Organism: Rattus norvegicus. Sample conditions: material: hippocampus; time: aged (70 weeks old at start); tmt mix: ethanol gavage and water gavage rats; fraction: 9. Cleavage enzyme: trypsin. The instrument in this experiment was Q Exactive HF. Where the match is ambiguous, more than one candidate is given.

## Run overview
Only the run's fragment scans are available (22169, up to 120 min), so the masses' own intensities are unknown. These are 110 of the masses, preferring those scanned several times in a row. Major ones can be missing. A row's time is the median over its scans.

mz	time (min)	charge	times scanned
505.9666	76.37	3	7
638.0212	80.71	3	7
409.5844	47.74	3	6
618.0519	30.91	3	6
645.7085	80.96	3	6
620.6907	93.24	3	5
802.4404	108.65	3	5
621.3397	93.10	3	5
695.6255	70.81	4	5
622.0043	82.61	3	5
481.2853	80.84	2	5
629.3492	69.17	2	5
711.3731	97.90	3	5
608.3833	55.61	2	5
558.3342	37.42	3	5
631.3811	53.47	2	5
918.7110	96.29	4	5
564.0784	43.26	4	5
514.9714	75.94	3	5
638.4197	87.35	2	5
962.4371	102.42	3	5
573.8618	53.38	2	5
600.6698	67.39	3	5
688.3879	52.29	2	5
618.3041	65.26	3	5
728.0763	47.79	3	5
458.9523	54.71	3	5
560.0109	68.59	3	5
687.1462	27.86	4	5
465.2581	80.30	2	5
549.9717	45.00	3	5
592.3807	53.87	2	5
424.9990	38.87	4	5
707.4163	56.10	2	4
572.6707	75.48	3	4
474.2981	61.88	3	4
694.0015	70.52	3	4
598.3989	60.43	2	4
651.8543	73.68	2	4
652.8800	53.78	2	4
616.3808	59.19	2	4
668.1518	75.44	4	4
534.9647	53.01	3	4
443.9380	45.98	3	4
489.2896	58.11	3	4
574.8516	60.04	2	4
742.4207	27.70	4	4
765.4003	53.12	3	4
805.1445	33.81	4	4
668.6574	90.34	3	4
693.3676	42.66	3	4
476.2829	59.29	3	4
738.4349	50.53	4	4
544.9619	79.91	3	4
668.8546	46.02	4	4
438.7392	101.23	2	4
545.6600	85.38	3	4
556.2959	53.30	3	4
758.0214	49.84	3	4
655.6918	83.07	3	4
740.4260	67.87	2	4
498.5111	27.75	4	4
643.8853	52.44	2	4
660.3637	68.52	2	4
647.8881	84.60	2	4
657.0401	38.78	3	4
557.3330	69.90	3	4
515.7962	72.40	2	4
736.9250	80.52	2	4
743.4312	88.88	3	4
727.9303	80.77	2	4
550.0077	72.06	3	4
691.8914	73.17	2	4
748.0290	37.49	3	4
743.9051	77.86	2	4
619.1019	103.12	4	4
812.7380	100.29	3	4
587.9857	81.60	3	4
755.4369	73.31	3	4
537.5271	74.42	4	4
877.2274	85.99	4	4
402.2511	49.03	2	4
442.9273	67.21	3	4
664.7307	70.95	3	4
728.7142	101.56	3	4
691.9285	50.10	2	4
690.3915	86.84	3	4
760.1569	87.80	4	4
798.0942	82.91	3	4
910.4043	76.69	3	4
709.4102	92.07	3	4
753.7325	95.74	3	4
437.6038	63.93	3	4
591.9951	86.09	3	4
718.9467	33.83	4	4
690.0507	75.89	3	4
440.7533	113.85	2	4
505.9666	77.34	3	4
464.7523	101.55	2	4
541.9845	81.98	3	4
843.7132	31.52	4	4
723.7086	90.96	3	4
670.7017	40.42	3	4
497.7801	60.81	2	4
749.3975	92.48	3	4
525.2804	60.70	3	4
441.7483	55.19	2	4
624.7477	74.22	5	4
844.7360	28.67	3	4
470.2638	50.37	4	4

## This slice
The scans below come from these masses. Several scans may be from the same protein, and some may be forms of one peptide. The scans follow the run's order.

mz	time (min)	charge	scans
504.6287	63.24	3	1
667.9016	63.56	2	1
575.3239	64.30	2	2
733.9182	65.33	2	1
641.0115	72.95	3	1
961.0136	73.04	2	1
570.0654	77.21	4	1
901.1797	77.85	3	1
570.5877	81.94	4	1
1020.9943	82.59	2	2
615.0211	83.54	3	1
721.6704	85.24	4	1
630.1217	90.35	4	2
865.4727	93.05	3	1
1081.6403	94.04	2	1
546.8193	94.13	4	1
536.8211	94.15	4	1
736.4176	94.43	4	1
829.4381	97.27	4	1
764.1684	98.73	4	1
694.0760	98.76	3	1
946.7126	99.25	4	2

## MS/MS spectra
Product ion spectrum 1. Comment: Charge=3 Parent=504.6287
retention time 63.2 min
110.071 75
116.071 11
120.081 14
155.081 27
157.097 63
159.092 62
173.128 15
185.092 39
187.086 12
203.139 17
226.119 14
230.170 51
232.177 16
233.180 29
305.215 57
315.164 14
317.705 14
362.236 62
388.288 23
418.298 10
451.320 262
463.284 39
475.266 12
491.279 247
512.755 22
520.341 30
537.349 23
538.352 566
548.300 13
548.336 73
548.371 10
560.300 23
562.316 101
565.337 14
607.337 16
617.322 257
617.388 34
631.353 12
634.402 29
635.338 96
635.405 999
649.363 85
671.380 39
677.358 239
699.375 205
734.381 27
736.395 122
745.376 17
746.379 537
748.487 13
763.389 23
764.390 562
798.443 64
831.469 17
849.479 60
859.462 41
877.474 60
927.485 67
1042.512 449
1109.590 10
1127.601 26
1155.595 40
Candidates: {"[TMTpro]-GEWSLPSK[TMTpro]": "99%"}
Protein: Palmitoyl-protein thioesterase ABHD10, mitochondrial (Abhd10, Q5I0K5)
Annotation: 635.405 is y3+, 538.352 is y2+, 764.390 is b4+, 746.379 is b4-H2O+, 451.320 is y1+, 491.279 is b2+, 677.358 is b3+, 736.395 is a4+, 649.363 is a3+, 157.097 is int(PS-CO), 159.092 is imm. W, 362.236 is b1+, 849.479 is a5+, 877.474 is b5+, 305.215 is whole tag, 859.462 is b5-H2O+, 185.092 is int(PS), 463.284 is a2+, 617.388 is y3-H2O+, 520.341 is y2-H2O+, 748.487 is y4+

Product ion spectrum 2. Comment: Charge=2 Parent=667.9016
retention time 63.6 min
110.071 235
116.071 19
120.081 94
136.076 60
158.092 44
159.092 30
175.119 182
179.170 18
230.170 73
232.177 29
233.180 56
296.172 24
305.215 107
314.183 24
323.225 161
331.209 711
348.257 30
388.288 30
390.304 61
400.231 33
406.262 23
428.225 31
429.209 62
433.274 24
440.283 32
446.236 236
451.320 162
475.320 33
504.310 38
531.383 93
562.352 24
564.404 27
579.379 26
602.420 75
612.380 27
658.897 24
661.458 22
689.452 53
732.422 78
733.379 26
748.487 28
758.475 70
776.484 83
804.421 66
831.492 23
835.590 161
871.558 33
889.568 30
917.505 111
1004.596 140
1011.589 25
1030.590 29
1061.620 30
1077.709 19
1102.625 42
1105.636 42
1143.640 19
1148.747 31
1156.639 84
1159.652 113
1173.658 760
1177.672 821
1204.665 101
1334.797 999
Candidates: {"[TMTpro]-LLASSIN[Deamidated]GVR": "99%"}
Protein: E3 ubiquitin-protein ligase TRIM32 (Trim32, Q66H79)
Annotation: 1334.797 is precursor+, 331.209 is y3+, 446.236 is y4+, 175.119 is y1+, 1004.596 is b7+, 917.505 is y9+, 305.215 is whole tag, 531.383 is b2+, 776.484 is b5+, 602.420 is b3+, 758.475 is b5-H2O+, 804.421 is y8+, 429.209 is y4-NH3+, 390.304 is a1+, 689.452 is b4+, 158.092 is y1-NH3+, 871.558 is b6-H2O+, 428.225 is y4-H2O+, 1061.620 is b8+, 889.568 is b6+, 748.487 is a5+, 733.379 is y7+, 658.897 is precursor-H2O++, 314.183 is y3-NH3+, 661.458 is a4+

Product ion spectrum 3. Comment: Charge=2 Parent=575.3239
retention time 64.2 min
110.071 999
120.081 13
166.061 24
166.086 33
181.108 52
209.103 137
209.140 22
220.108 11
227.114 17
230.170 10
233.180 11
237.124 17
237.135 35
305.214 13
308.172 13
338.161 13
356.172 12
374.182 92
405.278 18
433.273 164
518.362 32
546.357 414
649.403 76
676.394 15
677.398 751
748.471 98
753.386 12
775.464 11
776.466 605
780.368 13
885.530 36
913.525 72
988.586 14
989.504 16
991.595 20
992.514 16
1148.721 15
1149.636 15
Candidates: not identified

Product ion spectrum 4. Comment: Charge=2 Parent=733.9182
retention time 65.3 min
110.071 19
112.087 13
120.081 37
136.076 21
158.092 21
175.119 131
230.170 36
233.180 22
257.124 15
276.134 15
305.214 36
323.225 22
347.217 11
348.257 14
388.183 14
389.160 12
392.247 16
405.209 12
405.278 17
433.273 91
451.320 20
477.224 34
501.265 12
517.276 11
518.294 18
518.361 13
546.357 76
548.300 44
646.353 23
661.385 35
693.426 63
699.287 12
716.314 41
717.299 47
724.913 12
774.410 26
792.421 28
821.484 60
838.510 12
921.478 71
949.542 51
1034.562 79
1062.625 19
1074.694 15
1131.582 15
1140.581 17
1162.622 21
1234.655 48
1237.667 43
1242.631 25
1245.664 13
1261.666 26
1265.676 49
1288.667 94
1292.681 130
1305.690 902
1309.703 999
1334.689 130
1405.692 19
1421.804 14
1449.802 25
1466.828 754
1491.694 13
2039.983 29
Candidates: {"[TMTpro]-QIFQQLTER": "99%"}
Protein: Tectonin beta-propeller repeat-containing protein 1 (Tecpr1, Q3ZBA0)
Annotation: 1466.828 is precursor+, 175.119 is y1+, 433.273 is b1+, 1034.562 is y8+, 546.357 is b2+, 921.478 is y7+, 693.426 is b3+, 821.484 is b4+, 949.542 is b5+, 120.081 is imm. F, 305.214 is whole tag, 774.410 is y6+, 646.353 is y5+, 158.092 is y1-NH3+, 1062.625 is b6+, 518.294 is y4+, 405.278 is a1+, 388.183 is y3-NH3+, 518.361 is a2+, 112.087 is imm. R-NH3, 405.209 is y3+, 501.265 is y4-NH3+, 724.913 is precursor-H2O++

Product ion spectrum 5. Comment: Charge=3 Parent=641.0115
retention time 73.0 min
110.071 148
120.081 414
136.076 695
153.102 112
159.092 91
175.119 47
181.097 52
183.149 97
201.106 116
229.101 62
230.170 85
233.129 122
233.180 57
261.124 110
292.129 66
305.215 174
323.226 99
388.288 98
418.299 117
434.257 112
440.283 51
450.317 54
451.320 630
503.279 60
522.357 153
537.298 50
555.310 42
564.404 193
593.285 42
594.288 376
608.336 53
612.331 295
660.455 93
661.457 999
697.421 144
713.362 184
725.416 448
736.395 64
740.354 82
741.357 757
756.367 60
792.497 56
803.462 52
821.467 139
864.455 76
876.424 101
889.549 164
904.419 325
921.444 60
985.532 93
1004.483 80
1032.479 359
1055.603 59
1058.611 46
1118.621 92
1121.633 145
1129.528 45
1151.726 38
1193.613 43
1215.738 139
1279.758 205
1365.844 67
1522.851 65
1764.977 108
Candidates: {"[TMTpro]-EC[Carbamidomethyl]FYQPMPLK[TMTpro]": "99%"}
Protein: Transmembrane emp24 domain-containing protein 5 (Tmed5, Q6AXN3)
Annotation: 661.457 is y3+, 741.357 is b3+, 136.076 is imm. Y, 451.320 is y1+, 120.081 is imm. F, 594.288 is b2+, 1032.479 is b5+, 904.419 is b4+, 564.404 is y2+, 713.362 is a3+, 305.215 is whole tag, 889.549 is y5+, 201.106 is int(PM-CO), 434.257 is b1+, 876.424 is a4+, 1004.483 is a5+, 292.129 is int(YQ), 229.101 is int(PM), 792.497 is y4+, 1129.528 is b6+

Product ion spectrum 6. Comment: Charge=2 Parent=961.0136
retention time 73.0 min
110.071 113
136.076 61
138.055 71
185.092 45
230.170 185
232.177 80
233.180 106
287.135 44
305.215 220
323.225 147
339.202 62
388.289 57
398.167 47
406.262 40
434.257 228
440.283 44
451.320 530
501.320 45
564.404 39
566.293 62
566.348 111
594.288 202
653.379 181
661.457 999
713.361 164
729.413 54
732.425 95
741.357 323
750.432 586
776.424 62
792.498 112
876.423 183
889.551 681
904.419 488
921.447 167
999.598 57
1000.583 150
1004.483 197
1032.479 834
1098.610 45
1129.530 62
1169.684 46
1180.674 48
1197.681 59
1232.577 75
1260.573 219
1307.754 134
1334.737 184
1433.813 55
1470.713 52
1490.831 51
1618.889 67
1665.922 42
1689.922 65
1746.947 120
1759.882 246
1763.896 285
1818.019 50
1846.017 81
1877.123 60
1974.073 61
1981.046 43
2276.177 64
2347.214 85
The same neutral mass as scan 5, in a different charge state and at about the same time. Shared peaks include that scan's b4+, b5+, b6+, y1+, y2+, y3+, y4+ and y5+.
Candidates: {"[TMTpro]-EC[Carbamidomethyl]FYQPMPLK[TMTpro]": "99%"}
Protein: Transmembrane emp24 domain-containing protein 5 (Tmed5, Q6AXN3)
Annotation: 661.457 is y3+, 1032.479 is b5+, 889.551 is y5+, 451.320 is y1+, 904.419 is b4+, 741.357 is b3+, 434.257 is b1+, 305.215 is whole tag, 1260.573 is b7+, 594.288 is b2+, 1004.483 is a5+, 876.423 is a4+, 713.361 is a3+, 1000.583 is y6-NH3+, 792.498 is y4+, 1232.577 is a7+, 566.293 is a2+, 1129.530 is b6+, 136.076 is imm. Y, 1470.713 is b9+, 1180.674 is y7+, 406.262 is a1+, 564.404 is y2+

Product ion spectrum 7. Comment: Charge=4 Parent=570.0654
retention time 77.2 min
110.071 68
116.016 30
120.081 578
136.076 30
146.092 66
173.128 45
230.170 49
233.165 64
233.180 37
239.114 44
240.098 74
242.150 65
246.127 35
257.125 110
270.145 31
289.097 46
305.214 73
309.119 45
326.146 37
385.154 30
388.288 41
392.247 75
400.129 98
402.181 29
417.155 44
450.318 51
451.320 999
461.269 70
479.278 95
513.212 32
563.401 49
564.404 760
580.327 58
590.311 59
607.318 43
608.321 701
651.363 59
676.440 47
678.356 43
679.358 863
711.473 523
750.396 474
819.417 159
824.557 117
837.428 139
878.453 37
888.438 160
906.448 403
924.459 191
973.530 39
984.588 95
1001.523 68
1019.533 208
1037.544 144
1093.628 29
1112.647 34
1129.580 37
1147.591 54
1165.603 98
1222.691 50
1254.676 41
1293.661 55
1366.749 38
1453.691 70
Candidates: {"[TMTpro]-SSEAASSIQQC[Carbamidomethyl]LFLK[TMTpro]": "99%"}
Protein: E3 ubiquitin-protein ligase TRIM32 (Trim32, Q66H79)
Annotation: 451.320 is y1+, 679.358 is b4+, 564.404 is y2+, 608.321 is b3+, 120.081 is imm. F, 711.473 is y3+, 750.396 is b5+, 906.448 is b7-H2O+, 1019.533 is b8-H2O+, 924.459 is b7+, 819.417 is b6-H2O+, 1037.544 is b8+, 837.428 is b6+, 824.557 is y4+, 257.125 is int(QQ), 1165.603 is b9+, 479.278 is b2+, 984.588 is y5+, 392.247 is b1+, 305.214 is whole tag, 1453.691 is b11+, 461.269 is b2-H2O+, 242.150 is int(IQ), 651.363 is a4+, 590.311 is b3-H2O+, 580.327 is a3+, 1293.661 is b10+, 1147.591 is b9-H2O+, 289.097 is int(QC[Carbamidomethyl]), 417.155 is int(QQC[Carbamidomethyl]), 1112.647 is y6+, 402.181 is int(QC[Carbamidomethyl]L)

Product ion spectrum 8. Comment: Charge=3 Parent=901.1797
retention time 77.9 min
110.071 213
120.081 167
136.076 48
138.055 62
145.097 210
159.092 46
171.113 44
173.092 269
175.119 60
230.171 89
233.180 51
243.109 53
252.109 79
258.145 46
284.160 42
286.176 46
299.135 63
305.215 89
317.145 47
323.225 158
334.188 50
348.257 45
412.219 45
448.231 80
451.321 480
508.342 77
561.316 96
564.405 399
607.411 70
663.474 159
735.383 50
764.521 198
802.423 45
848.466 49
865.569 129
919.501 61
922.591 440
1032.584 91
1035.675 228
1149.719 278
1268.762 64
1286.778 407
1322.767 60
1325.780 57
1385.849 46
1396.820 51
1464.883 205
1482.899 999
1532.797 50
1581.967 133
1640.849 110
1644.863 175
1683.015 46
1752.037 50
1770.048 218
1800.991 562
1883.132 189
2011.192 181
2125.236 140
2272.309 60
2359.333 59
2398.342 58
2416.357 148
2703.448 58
Candidates: {"TAIGSFNGALSTVPVHNLGTTVIK[TMTpro]": "99%"}
Protein: Acetyl-CoA acetyltransferase, cytosolic (Acat2, Q5XI22)
Annotation: 1482.899 is y11+, 451.321 is y1+, 922.591 is y6+, 1286.778 is y9+, 564.405 is y2+, 1149.719 is y8+, 173.092 is b2+, 1035.675 is y7+, 1770.048 is y14+, 110.071 is imm. H, 145.097 is a2+, 1464.883 is y11-H2O+, 764.521 is y4+, 1883.132 is y15+, 2011.192 is y17+, 120.081 is imm. F, 663.474 is y3+, 2416.357 is y21+, 2125.236 is y18+, 1581.967 is y12+, 865.569 is y5+, 561.316 is int(PVHNL), 305.215 is whole tag, 448.231 is int(PVHN), 252.109 is int(HN), 1268.762 is y9-H2O+, 2272.309 is y19+, 2359.333 is y20+, 2398.342 is y21-H2O+, 243.109 is int(NGA), 334.188 is int(PVH), 1752.037 is y14-H2O+, 1683.015 is y13+, 1385.849 is y10+, 258.145 is int(IGS), 286.176 is b3+, 412.219 is b5-H2O+, 171.113 is int(IG)

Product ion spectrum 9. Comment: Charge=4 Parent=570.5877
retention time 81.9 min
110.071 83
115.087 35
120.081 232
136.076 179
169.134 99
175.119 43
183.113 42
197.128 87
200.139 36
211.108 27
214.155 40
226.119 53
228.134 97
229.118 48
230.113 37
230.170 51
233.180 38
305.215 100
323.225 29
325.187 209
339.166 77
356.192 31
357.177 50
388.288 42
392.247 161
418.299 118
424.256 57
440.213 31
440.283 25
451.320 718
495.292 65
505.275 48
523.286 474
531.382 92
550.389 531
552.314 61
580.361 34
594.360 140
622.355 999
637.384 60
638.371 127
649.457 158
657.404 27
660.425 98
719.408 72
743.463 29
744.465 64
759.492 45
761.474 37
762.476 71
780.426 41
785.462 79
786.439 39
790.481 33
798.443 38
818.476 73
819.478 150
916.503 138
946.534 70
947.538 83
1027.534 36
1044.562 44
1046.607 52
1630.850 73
Candidates: {"[TMTpro]-SMVPVQVQLDTQVVK[TMTpro]": "99%"}
Protein: Regulator of chromosome condensation 1 (Rcc1, A0A8I6AEW5)
Annotation: 622.355 is b3+, 451.320 is y1+, 550.389 is y2+, 523.286 is b2+, 325.187 is int(PVQ), 392.247 is b1+, 649.457 is y3+, 594.360 is a3+, 305.215 is whole tag, 169.134 is int(VP-CO), 228.134 is int(VQ), 197.128 is int(VP), 947.538 is b6+ 13C, 818.476 is b5+, 719.408 is b4+, 946.534 is b6+, 495.292 is a2+, 552.314 is int(PVQVQ), 424.256 is int(VPVQ), 357.177 is int(QLD), 229.118 is int(LD), 505.275 is b2-H2O+, 230.113 is int(TQ), 200.139 is int(VQ-CO), 790.481 is a5+, 356.192 is int(QVQ)

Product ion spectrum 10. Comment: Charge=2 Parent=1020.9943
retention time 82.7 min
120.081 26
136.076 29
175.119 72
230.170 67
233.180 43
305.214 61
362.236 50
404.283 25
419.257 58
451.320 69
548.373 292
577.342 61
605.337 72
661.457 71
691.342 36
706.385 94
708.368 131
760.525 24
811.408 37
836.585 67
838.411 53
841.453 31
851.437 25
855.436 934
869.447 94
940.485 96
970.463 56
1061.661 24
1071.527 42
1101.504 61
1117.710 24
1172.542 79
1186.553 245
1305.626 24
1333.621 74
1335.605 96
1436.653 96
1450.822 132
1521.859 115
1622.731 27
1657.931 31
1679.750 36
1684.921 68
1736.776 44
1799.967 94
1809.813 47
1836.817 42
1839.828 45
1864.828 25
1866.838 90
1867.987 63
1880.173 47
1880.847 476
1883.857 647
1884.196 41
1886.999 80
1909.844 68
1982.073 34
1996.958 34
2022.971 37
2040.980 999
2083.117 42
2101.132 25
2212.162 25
Candidates: {"[TMTpro]-GGWTYAMDFPATYTR": "99%"}
Protein: Tectonin beta-propeller repeat-containing protein 1 (Tecpr1, Q3ZBA0)
Annotation: 2040.980 is precursor+, 855.436 is y7+, 1186.553 is b8+, 708.368 is y6+, 1436.653 is y12+, 1335.605 is y11+, 940.485 is b6+, 869.447 is b5+, 706.385 is b4+, 1172.542 is y10+, 1333.621 is b9+, 175.119 is y1+, 605.337 is b3+, 577.342 is a3+, 1101.504 is y9+, 305.214 is whole tag, 419.257 is b2+, 970.463 is y8+, 838.411 is y7-NH3+, 362.236 is b1+, 1071.527 is b7+, 691.342 is y6-NH3+, 1679.750 is y14+, 841.453 is a5+, 136.076 is imm. Y, 1622.731 is y13+, 120.081 is imm. F, 851.437 is b5-H2O+, 1305.626 is a9+

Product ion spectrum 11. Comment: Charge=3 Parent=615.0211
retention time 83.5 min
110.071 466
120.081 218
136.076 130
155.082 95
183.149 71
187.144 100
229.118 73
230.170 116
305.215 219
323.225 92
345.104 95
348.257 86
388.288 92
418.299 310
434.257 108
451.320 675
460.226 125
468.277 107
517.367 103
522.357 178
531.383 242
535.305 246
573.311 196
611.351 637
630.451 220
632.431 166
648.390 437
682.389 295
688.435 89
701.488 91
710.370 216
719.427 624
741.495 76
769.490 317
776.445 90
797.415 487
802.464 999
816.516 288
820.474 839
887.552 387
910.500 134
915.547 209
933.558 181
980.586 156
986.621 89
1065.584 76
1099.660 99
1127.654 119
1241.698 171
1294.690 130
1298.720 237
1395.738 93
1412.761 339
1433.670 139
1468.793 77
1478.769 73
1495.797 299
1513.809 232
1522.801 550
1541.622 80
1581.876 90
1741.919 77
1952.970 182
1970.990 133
Candidates: {"[TMTpro]-ETLATLLDAC[Carbamidomethyl]K[TMTpro]": "99%"}
Protein: Ankyrin repeat domain-containing protein 34A (Ankrd34a, Q5BJT1)
Annotation: 802.464 is b5-H2O+, 820.474 is b5+, 451.320 is y1+, 611.351 is y2+, 719.427 is b4+, 797.415 is y4+, 648.390 is b3+, 682.389 is y3+, 535.305 is b2+, 305.215 is whole tag, 915.547 is b6-H2O+, 933.558 is b6+, 910.500 is y5+, 434.257 is b1+, 229.118 is int(LD)

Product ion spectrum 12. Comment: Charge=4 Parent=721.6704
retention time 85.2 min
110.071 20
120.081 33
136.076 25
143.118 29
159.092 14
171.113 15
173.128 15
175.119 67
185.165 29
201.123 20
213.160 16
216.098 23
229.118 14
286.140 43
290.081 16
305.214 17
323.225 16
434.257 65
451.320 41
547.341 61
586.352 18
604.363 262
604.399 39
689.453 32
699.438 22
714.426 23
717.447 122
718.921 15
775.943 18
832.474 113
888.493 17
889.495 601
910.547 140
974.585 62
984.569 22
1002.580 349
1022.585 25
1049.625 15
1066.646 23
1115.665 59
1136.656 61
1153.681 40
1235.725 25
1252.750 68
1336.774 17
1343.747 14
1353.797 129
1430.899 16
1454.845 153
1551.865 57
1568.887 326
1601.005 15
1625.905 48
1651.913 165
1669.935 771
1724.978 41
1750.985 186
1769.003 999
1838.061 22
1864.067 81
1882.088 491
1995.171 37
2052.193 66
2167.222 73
Candidates: {"[TMTpro]-ELGIDGLIVTNTTVSRPVGLQGALR": "99%"}
Protein: Dihydroorotate dehydrogenase (quinone), mitochondrial (Dhodh, Q63707)
Annotation: 1769.003 is y17+, 1669.935 is y16+, 889.495 is b6+, 1882.088 is y18+, 1002.580 is b7+, 1568.887 is y15+, 604.363 is b3+, 1750.985 is y17-H2O+, 1651.913 is y16-H2O+, 1454.845 is y14+, 910.547 is y9+, 1353.797 is y13+, 717.447 is b4+, 832.474 is b5+, 1864.067 is y18-H2O+, 2167.222 is y21+, 1252.750 is y12+, 175.119 is y1+, 2052.193 is y20+, 434.257 is b1+, 974.585 is a7+, 1136.656 is y11-NH3+, 547.341 is b2+, 1115.665 is b8+, 1551.865 is y15-NH3+, 286.140 is int(GID), 1153.681 is y11+, 1995.171 is y19+, 689.453 is a4+, 143.118 is int(LG-CO), 185.165 is int(IV-CO), 1235.725 is y12-NH3+, 216.098 is int(TN), 1066.646 is y10+, 714.426 is y7+, 699.438 is b4-H2O+, 984.569 is b7-H2O+, 201.123 is int(VT), 775.943 is y15-H2O++, 586.352 is b3-H2O+, 305.214 is whole tag, 1336.774 is y13-NH3+, 213.160 is int(IV), 173.128 is int(VT-CO), 718.921 is y14-H2O++, 171.113 is int(LG), 1049.625 is y10-NH3+, 229.118 is int(ID)

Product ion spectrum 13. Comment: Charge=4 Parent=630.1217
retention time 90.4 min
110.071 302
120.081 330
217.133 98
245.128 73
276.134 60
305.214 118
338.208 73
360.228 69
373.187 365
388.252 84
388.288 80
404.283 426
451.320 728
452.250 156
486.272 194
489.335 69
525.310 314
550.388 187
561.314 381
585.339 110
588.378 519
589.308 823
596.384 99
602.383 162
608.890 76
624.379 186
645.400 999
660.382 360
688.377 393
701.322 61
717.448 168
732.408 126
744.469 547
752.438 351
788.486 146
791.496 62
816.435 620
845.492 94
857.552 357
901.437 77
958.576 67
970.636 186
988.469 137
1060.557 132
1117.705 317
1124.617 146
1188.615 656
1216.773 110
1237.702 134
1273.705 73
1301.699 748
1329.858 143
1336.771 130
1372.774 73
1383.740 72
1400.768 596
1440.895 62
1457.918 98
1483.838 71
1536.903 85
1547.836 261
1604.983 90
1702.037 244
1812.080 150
Candidates: {"[TMTpro]-M[Oxidation]HVQPFQIVFLLVGHK[TMTpro]": "99%"}
Protein: small monomeric GTPase (Rab39a, D3ZZP2)
Annotation: 645.400 is y3+, 589.308 is b2+, 1301.699 is b8+, 451.320 is y1+, 1188.615 is b7+, 816.435 is b4+, 1400.768 is b9+, 744.469 is y4+, 588.378 is y2+, 688.377 is b3+, 561.314 is a2+, 373.187 is int(QPF), 660.382 is a3+, 857.552 is y5+, 752.438 is b4-CH4SO+, 120.081 is imm. F, 1117.705 is y7+, 525.310 is b2-CH4SO+, 110.071 is imm. H, 1547.836 is b10+, 1702.037 is y12+, 486.272 is int(PFQI), 624.379 is b3-CH4SO+, 970.636 is y6+, 452.250 is b1+, 1124.617 is b7-CH4SO+, 1329.858 is y9+, 1237.702 is b8-CH4SO+, 1060.557 is b6+, 1336.771 is b9-CH4SO+, 732.408 is int(PFQIVF), 305.214 is whole tag, 1216.773 is y8+, 585.339 is int(PFQIV), 217.133 is int(PF-CO), 1457.918 is y10+, 1604.983 is y11+, 608.890 is y8++, 1273.705 is a8+, 1372.774 is a9+, 245.128 is int(PF), 1383.740 is b9-NH3+, 1483.838 is b10-CH4SO+, 360.228 is int(IVF), 1440.895 is y10-NH3+, 276.134 is int(FQ)

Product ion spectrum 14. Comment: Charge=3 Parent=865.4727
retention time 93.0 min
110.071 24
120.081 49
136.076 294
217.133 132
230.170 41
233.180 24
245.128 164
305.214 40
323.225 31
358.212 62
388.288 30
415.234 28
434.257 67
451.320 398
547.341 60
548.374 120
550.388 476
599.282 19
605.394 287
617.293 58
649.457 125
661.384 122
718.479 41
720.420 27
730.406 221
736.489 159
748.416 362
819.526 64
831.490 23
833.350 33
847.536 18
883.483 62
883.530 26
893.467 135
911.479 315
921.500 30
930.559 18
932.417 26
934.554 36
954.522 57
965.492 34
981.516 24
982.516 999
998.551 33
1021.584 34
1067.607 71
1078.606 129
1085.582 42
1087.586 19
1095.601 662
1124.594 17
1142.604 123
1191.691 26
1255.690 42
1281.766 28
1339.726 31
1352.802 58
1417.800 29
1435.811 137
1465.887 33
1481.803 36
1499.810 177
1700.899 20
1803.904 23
Candidates: {"[TMTpro]-ELNSYAIPFLGSDM[Oxidation]SVVK[TMTpro]": "99%"}
Protein: Saccharopine dehydrogenase-like oxidoreductase (Sccpdh, Q6AY30)
Annotation: 982.516 is b6+, 1095.601 is b7+, 550.388 is y2+, 451.320 is y1+, 748.416 is b4+, 911.479 is b5+, 136.076 is imm. Y, 730.406 is b4-H2O+, 1499.810 is y11+, 245.128 is int(PF), 736.489 is y4+, 1435.811 is y11-CH4SO+, 893.467 is b5-H2O+, 217.133 is int(PF-CO), 1078.606 is y8-CH4SO+, 649.457 is y3+, 1142.604 is y8+, 661.384 is b3+, 1067.607 is a7+, 434.257 is b1+, 819.526 is y5-CH4SO+, 358.212 is int(IPF), 883.483 is a5+, 547.341 is b2+, 617.293 is int(PFLGSD), 954.522 is a6+, 120.081 is imm. F, 1085.582 is y7+, 1255.690 is y9+, 718.479 is y4-H2O+, 305.214 is whole tag, 934.554 is y6-CH4SO+, 1481.803 is y11-H2O+, 1021.584 is y7-CH4SO+, 965.492 is b6-NH3+, 998.551 is y6+, 1339.726 is b9+, 415.234 is int(PFLG), 720.420 is a4+, 1191.691 is y9-CH4SO+, 883.530 is y5+, 981.516 is y6-NH3+, 1124.594 is y8-H2O+

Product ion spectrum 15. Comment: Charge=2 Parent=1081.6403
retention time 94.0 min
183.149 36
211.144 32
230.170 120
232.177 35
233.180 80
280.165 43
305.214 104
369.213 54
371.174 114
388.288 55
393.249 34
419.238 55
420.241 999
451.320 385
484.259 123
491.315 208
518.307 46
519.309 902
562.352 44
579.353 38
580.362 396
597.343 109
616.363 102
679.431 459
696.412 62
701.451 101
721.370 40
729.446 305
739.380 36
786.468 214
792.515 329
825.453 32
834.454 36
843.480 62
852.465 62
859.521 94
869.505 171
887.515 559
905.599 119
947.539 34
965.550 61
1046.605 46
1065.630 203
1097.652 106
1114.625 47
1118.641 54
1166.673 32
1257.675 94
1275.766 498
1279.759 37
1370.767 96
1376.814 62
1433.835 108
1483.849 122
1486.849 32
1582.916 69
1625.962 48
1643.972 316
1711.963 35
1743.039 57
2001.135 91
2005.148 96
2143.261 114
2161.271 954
Candidates: {"[TMTpro]-DVPLGTPLC[Carbamidomethyl]IIVEK[TMTpro]": "99%"}
Protein: Dihydrolipoyllysine-residue acetyltransferase component of pyruvate dehydrogenase complex, mitochondrial (Dlat, P08461)
Annotation: 420.241 is b1+, 519.309 is b2+, 887.515 is b6+, 1275.766 is y8+, 679.431 is y3+, 580.362 is y2+, 451.320 is y1+, 792.515 is y4+, 1643.972 is y12+, 729.446 is b4+, 786.468 is b5+, 491.315 is a2+, 1065.630 is y6+, 869.505 is b6-H2O+, 484.259 is int(PLC[Carbamidomethyl]I), 1483.849 is b11+, 905.599 is y5+, 371.174 is int(PLC[Carbamidomethyl]), 597.343 is int(PLC[Carbamidomethyl]II), 1433.835 is y10+, 1097.652 is b8+, 305.214 is whole tag, 616.363 is b3+, 701.451 is a4+, 1370.767 is b10+, 859.521 is a6+, 1257.675 is b9+, 1582.916 is b12+, 696.412 is int(PLC[Carbamidomethyl]IIV), 1376.814 is y9+, 1743.039 is y13+, 369.213 is int(PLGT), 1625.962 is y12-H2O+, 562.352 is y2-H2O+, 579.353 is int(PLGTPL), 183.149 is int(PL-CO), 1711.963 is b13+, 211.144 is int(PL)

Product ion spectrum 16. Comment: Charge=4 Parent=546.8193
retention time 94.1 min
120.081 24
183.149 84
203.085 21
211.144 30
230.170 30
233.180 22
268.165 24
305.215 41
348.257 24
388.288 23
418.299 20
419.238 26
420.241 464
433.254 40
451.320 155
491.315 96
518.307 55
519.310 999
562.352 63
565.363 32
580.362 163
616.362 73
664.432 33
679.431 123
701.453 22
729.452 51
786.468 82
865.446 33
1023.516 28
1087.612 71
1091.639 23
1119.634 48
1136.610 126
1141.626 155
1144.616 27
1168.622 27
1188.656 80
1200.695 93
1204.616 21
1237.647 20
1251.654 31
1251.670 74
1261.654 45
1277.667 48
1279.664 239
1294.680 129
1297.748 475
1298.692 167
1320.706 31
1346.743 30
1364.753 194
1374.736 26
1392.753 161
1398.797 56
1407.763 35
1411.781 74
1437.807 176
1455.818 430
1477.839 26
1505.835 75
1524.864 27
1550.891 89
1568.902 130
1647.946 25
Candidates: unidentified

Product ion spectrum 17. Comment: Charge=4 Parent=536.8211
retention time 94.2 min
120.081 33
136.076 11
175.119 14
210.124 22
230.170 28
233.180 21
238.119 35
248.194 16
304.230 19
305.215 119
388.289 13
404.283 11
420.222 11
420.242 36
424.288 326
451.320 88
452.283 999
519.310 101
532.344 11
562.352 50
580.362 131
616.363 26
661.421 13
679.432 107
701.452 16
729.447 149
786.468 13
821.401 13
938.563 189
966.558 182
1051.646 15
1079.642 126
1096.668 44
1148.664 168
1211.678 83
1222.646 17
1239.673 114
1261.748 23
Compared with scan 15, the neutral mass is about 18.01 Da lighter. Shared peaks include scan 15's b1+, b2+, b3+, b4+, b5+, y1+, y2+ and y3+. Moved by the same mass: scan 15's b8+ to 1079.642, b9+ to 1239.673.
Candidates: {"[TMTpro]-DVPLGT[Dehydrated]PLC[Carbamidomethyl]IIVEK[TMTpro]": "85%"}
Protein: Dihydrolipoyllysine-residue acetyltransferase component of pyruvate dehydrogenase complex, mitochondrial (Dlat, P08461)
Annotation: 938.563 is a7+, 966.558 is b7+, 729.447 is b4+, 580.362 is y2+, 1079.642 is b8+, 305.215 is whole tag, 1239.673 is b9+, 679.432 is y3+, 519.310 is b2+, 451.320 is y1+, 1211.678 is a9+, 562.352 is y2-H2O+, 420.242 is b1+, 238.119 is int(GT[Dehydrated]P), 616.363 is b3+, 701.452 is a4+, 1051.646 is a8+, 786.468 is b5+, 661.421 is y3-H2O+

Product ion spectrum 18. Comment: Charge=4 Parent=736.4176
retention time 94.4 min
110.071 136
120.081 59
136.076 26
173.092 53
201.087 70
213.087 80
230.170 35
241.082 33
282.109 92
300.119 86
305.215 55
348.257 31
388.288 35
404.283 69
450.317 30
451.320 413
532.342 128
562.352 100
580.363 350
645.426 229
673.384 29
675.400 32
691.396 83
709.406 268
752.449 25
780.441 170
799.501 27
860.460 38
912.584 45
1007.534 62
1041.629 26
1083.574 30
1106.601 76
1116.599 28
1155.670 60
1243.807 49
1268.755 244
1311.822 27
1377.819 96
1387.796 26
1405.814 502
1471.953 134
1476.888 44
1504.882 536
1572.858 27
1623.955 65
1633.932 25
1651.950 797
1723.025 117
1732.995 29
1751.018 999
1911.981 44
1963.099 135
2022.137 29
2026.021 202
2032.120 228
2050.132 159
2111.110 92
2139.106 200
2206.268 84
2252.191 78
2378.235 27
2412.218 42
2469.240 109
Candidates: {"[TMTpro]-VQIPGLENLHVFVPDSLAEEK[TMTpro]": "99%"}
Protein: Mitogen-activated protein kinase kinase kinase 4 (Map3k4, A0A8I5ZUS1)
Annotation: 1751.018 is b13+, 1651.950 is b12+, 1504.882 is b11+, 1405.814 is b10+, 451.320 is y1+, 580.363 is y2+, 709.406 is y3+, 1268.755 is b9+, 645.426 is b3+, 2032.120 is b16-H2O+, 780.441 is y4+, 2050.132 is b16+, 110.071 is imm. H, 1963.099 is b15+, 532.342 is b2+, 1723.025 is a13+, 562.352 is y2-H2O+, 1377.819 is a10+, 282.109 is int(PDS-H2O), 300.119 is int(PDS), 691.396 is y3-H2O+, 213.087 is int(PD), 201.087 is int(AE), 404.283 is b1+, 1623.955 is a12+, 1007.534 is y15-NH3++, 1155.670 is b8+, 120.081 is imm. F, 305.215 is whole tag, 173.092 is int(AE-CO), 912.584 is b6+, 1476.888 is a11+, 1732.995 is b13-H2O+, 2022.137 is a16+, 799.501 is b5+, 1387.796 is b10-H2O+, 1041.629 is b7+, 1633.932 is b12-H2O+

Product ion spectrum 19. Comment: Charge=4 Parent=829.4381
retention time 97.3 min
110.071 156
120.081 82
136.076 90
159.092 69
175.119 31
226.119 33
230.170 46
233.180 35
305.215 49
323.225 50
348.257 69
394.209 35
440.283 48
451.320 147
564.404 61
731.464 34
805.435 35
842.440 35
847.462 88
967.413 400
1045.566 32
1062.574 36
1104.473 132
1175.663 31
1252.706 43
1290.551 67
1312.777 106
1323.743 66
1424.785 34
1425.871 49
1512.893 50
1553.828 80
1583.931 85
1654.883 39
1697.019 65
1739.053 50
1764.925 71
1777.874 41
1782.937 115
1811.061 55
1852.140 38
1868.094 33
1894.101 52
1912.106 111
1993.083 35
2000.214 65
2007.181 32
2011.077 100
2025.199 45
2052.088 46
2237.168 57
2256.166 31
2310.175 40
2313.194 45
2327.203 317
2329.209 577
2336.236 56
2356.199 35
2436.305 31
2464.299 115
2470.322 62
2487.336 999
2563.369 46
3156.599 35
Candidates: unknown

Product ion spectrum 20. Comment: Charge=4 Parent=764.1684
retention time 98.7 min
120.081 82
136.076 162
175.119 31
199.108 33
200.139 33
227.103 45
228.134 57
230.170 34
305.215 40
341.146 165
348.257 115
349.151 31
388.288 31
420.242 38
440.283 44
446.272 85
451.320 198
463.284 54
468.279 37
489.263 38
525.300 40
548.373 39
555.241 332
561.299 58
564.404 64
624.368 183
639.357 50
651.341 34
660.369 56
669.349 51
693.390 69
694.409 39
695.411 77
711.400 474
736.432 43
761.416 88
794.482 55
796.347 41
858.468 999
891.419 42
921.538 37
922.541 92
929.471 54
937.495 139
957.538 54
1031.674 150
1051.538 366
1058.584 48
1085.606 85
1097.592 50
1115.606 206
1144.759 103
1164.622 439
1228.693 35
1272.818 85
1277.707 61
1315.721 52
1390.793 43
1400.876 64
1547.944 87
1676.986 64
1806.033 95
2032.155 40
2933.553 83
Candidates: {"[TMTpro]-YGVSPENIILYGQSIGTVPTVDLASR": "99%"}
Protein: Alpha/beta hydrolase domain-containing protein 17C (Abhd17c, B5DFK7)
Annotation: 858.468 is y8+, 711.400 is b4+, 1164.622 is b8+, 1051.538 is b7+, 1115.606 is y11+, 624.368 is b3+, 341.146 is int(PEN), 136.076 is imm. Y, 937.495 is b6+, 761.416 is y7+, 446.272 is y4+, 693.390 is b4-H2O+, 1277.707 is b9+, 561.299 is y5+, 228.134 is int(NI), 660.369 is y6+, 957.538 is y9+, 1315.721 is y13+, 1097.592 is y11-H2O+, 1058.584 is y10+, 227.103 is int(PE), 440.283 is a1+, 1390.793 is b10+, 305.215 is whole tag, 525.300 is b2+, 468.279 is b1+, 1228.693 is y12+, 199.108 is int(PT), 200.139 is int(NI-CO), 349.151 is int(YGQ), 175.119 is y1+

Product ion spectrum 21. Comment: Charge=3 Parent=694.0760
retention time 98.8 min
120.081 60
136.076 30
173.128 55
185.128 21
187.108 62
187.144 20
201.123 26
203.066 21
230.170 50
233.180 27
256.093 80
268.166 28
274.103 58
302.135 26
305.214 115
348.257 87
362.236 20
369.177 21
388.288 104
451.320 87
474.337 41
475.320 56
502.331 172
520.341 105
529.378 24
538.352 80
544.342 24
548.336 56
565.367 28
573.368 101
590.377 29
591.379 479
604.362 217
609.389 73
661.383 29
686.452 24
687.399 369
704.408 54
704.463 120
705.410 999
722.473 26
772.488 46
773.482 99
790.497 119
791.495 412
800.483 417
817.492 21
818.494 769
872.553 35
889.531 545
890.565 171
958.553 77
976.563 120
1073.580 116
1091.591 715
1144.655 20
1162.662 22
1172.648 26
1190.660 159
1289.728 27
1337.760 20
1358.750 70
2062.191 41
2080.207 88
Candidates: no reliable match

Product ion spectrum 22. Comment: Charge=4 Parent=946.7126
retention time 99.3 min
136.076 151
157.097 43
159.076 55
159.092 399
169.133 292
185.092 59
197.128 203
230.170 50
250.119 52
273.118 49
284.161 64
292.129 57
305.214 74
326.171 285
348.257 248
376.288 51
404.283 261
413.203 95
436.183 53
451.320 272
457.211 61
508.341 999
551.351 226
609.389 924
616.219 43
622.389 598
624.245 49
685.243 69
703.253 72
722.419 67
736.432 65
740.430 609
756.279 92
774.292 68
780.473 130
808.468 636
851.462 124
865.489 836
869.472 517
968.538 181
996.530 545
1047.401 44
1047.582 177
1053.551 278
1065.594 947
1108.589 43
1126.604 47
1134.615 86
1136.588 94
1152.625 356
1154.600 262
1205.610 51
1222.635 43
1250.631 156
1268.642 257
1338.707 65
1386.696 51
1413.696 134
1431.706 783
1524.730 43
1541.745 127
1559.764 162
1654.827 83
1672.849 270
Candidates: {"[TMTpro]-VFAWGMGTNYQLGTGQEDDAWSPVEMTGK[TMTpro]": "99%"}
Protein: Regulator of chromosome condensation 1 (Rcc1, A0A8I6AEW5)
Annotation: 508.341 is y2+, 1065.594 is y7+, 609.389 is y3+, 865.489 is b5+, 1431.706 is b10+, 808.468 is b4+, 740.430 is y4+, 622.389 is b3+, 996.530 is b6+, 869.472 is y5+, 159.092 is imm. W, 1152.625 is y8+, 169.133 is int(PV-CO), 326.171 is int(PVE), 1053.551 is b7+, 451.320 is y1+, 1672.849 is b12+, 1154.600 is b8+, 404.283 is b1+, 1268.642 is b9+, 551.351 is b2+, 197.128 is int(PV), 968.538 is y6+, 1047.582 is y7-H2O+, 1559.764 is b11+, 1250.631 is b9-H2O+, 136.076 is imm. Y, 1413.696 is b10-H2O+, 780.473 is a4+, 1541.745 is b11-H2O+, 851.462 is y5-H2O+, 413.203 is int(SPVE), 1136.588 is b8-H2O+, 1134.615 is y8-H2O+, 1654.827 is b12-H2O+, 305.214 is whole tag, 722.419 is y4-H2O+, 1338.707 is y9+, 284.161 is int(SPV), 457.211 is int(PVEM), 185.092 is int(SP), 292.129 is int(YQ), 159.076 is int(GT), 436.183 is int(GTNY), 376.288 is a1+, 273.118 is int(GTN), 1126.604 is a8+, 157.097 is int(SP-CO)

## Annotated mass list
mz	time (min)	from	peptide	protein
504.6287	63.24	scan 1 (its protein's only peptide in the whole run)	[TMTpro]-GEWSLPSK[TMTpro]	Abhd10 (rests on one peptide)
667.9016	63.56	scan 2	[TMTpro]-LLASSIN[Deamidated]GVR	Trim32
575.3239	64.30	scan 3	unassigned	-
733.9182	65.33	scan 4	[TMTpro]-QIFQQLTER	Tecpr1
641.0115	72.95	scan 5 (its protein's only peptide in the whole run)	[TMTpro]-EC[Carbamidomethyl]FYQPMPLK[TMTpro]	Tmed5 (rests on one peptide)
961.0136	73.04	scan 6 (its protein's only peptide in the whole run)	[TMTpro]-EC[Carbamidomethyl]FYQPMPLK[TMTpro]	Tmed5 (rests on one peptide)
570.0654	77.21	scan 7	[TMTpro]-SSEAASSIQQC[Carbamidomethyl]LFLK[TMTpro]	Trim32
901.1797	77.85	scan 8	TAIGSFNGALSTVPVHNLGTTVIK[TMTpro]	Acat2
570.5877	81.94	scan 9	[TMTpro]-SMVPVQVQLDTQVVK[TMTpro]	Rcc1
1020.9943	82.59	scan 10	[TMTpro]-GGWTYAMDFPATYTR	Tecpr1
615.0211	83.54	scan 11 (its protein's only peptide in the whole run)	[TMTpro]-ETLATLLDAC[Carbamidomethyl]K[TMTpro]	Ankrd34a (rests on one peptide)
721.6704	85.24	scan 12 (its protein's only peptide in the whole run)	[TMTpro]-ELGIDGLIVTNTTVSRPVGLQGALR	Dhodh (rests on one peptide)
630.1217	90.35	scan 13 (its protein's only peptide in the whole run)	[TMTpro]-M[Oxidation]HVQPFQIVFLLVGHK[TMTpro]	Rab39a (rests on one peptide)
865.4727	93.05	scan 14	[TMTpro]-ELNSYAIPFLGSDM[Oxidation]SVVK[TMTpro]	Sccpdh
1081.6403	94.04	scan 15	[TMTpro]-DVPLGTPLC[Carbamidomethyl]IIVEK[TMTpro]	Dlat
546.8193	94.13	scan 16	unassigned	-
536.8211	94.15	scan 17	[TMTpro]-DVPLGT[Dehydrated]PLC[Carbamidomethyl]IIVEK[TMTpro]	Dlat
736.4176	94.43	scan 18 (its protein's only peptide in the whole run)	[TMTpro]-VQIPGLENLHVFVPDSLAEEK[TMTpro]	Map3k4 (rests on one peptide)
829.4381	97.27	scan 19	unassigned	-
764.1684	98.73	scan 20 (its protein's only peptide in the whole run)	[TMTpro]-YGVSPENIILYGQSIGTVPTVDLASR	Abhd17c (rests on one peptide)
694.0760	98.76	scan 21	unassigned	-
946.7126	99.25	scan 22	[TMTpro]-VFAWGMGTNYQLGTGQEDDAWSPVEMTGK[TMTpro]	Rcc1

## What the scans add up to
- Scans 2 and 7: 2 peptides of E3 ubiquitin-protein ligase TRIM32 (Trim32, Q66H79). These scans cover residues 52-61 and 347-361 of its 655 residues.
- Scans 4 and 10: 2 peptides of Tectonin beta-propeller repeat-containing protein 1 (Tecpr1, Q3ZBA0). These scans cover residues 136-150 and 586-594 of its 1166 residues.
- Scans 9 and 22: 2 peptides of Regulator of chromosome condensation 1 (Rcc1, A0A8I6AEW5). These scans cover residues 243-257 and 447-475 of its 502 residues.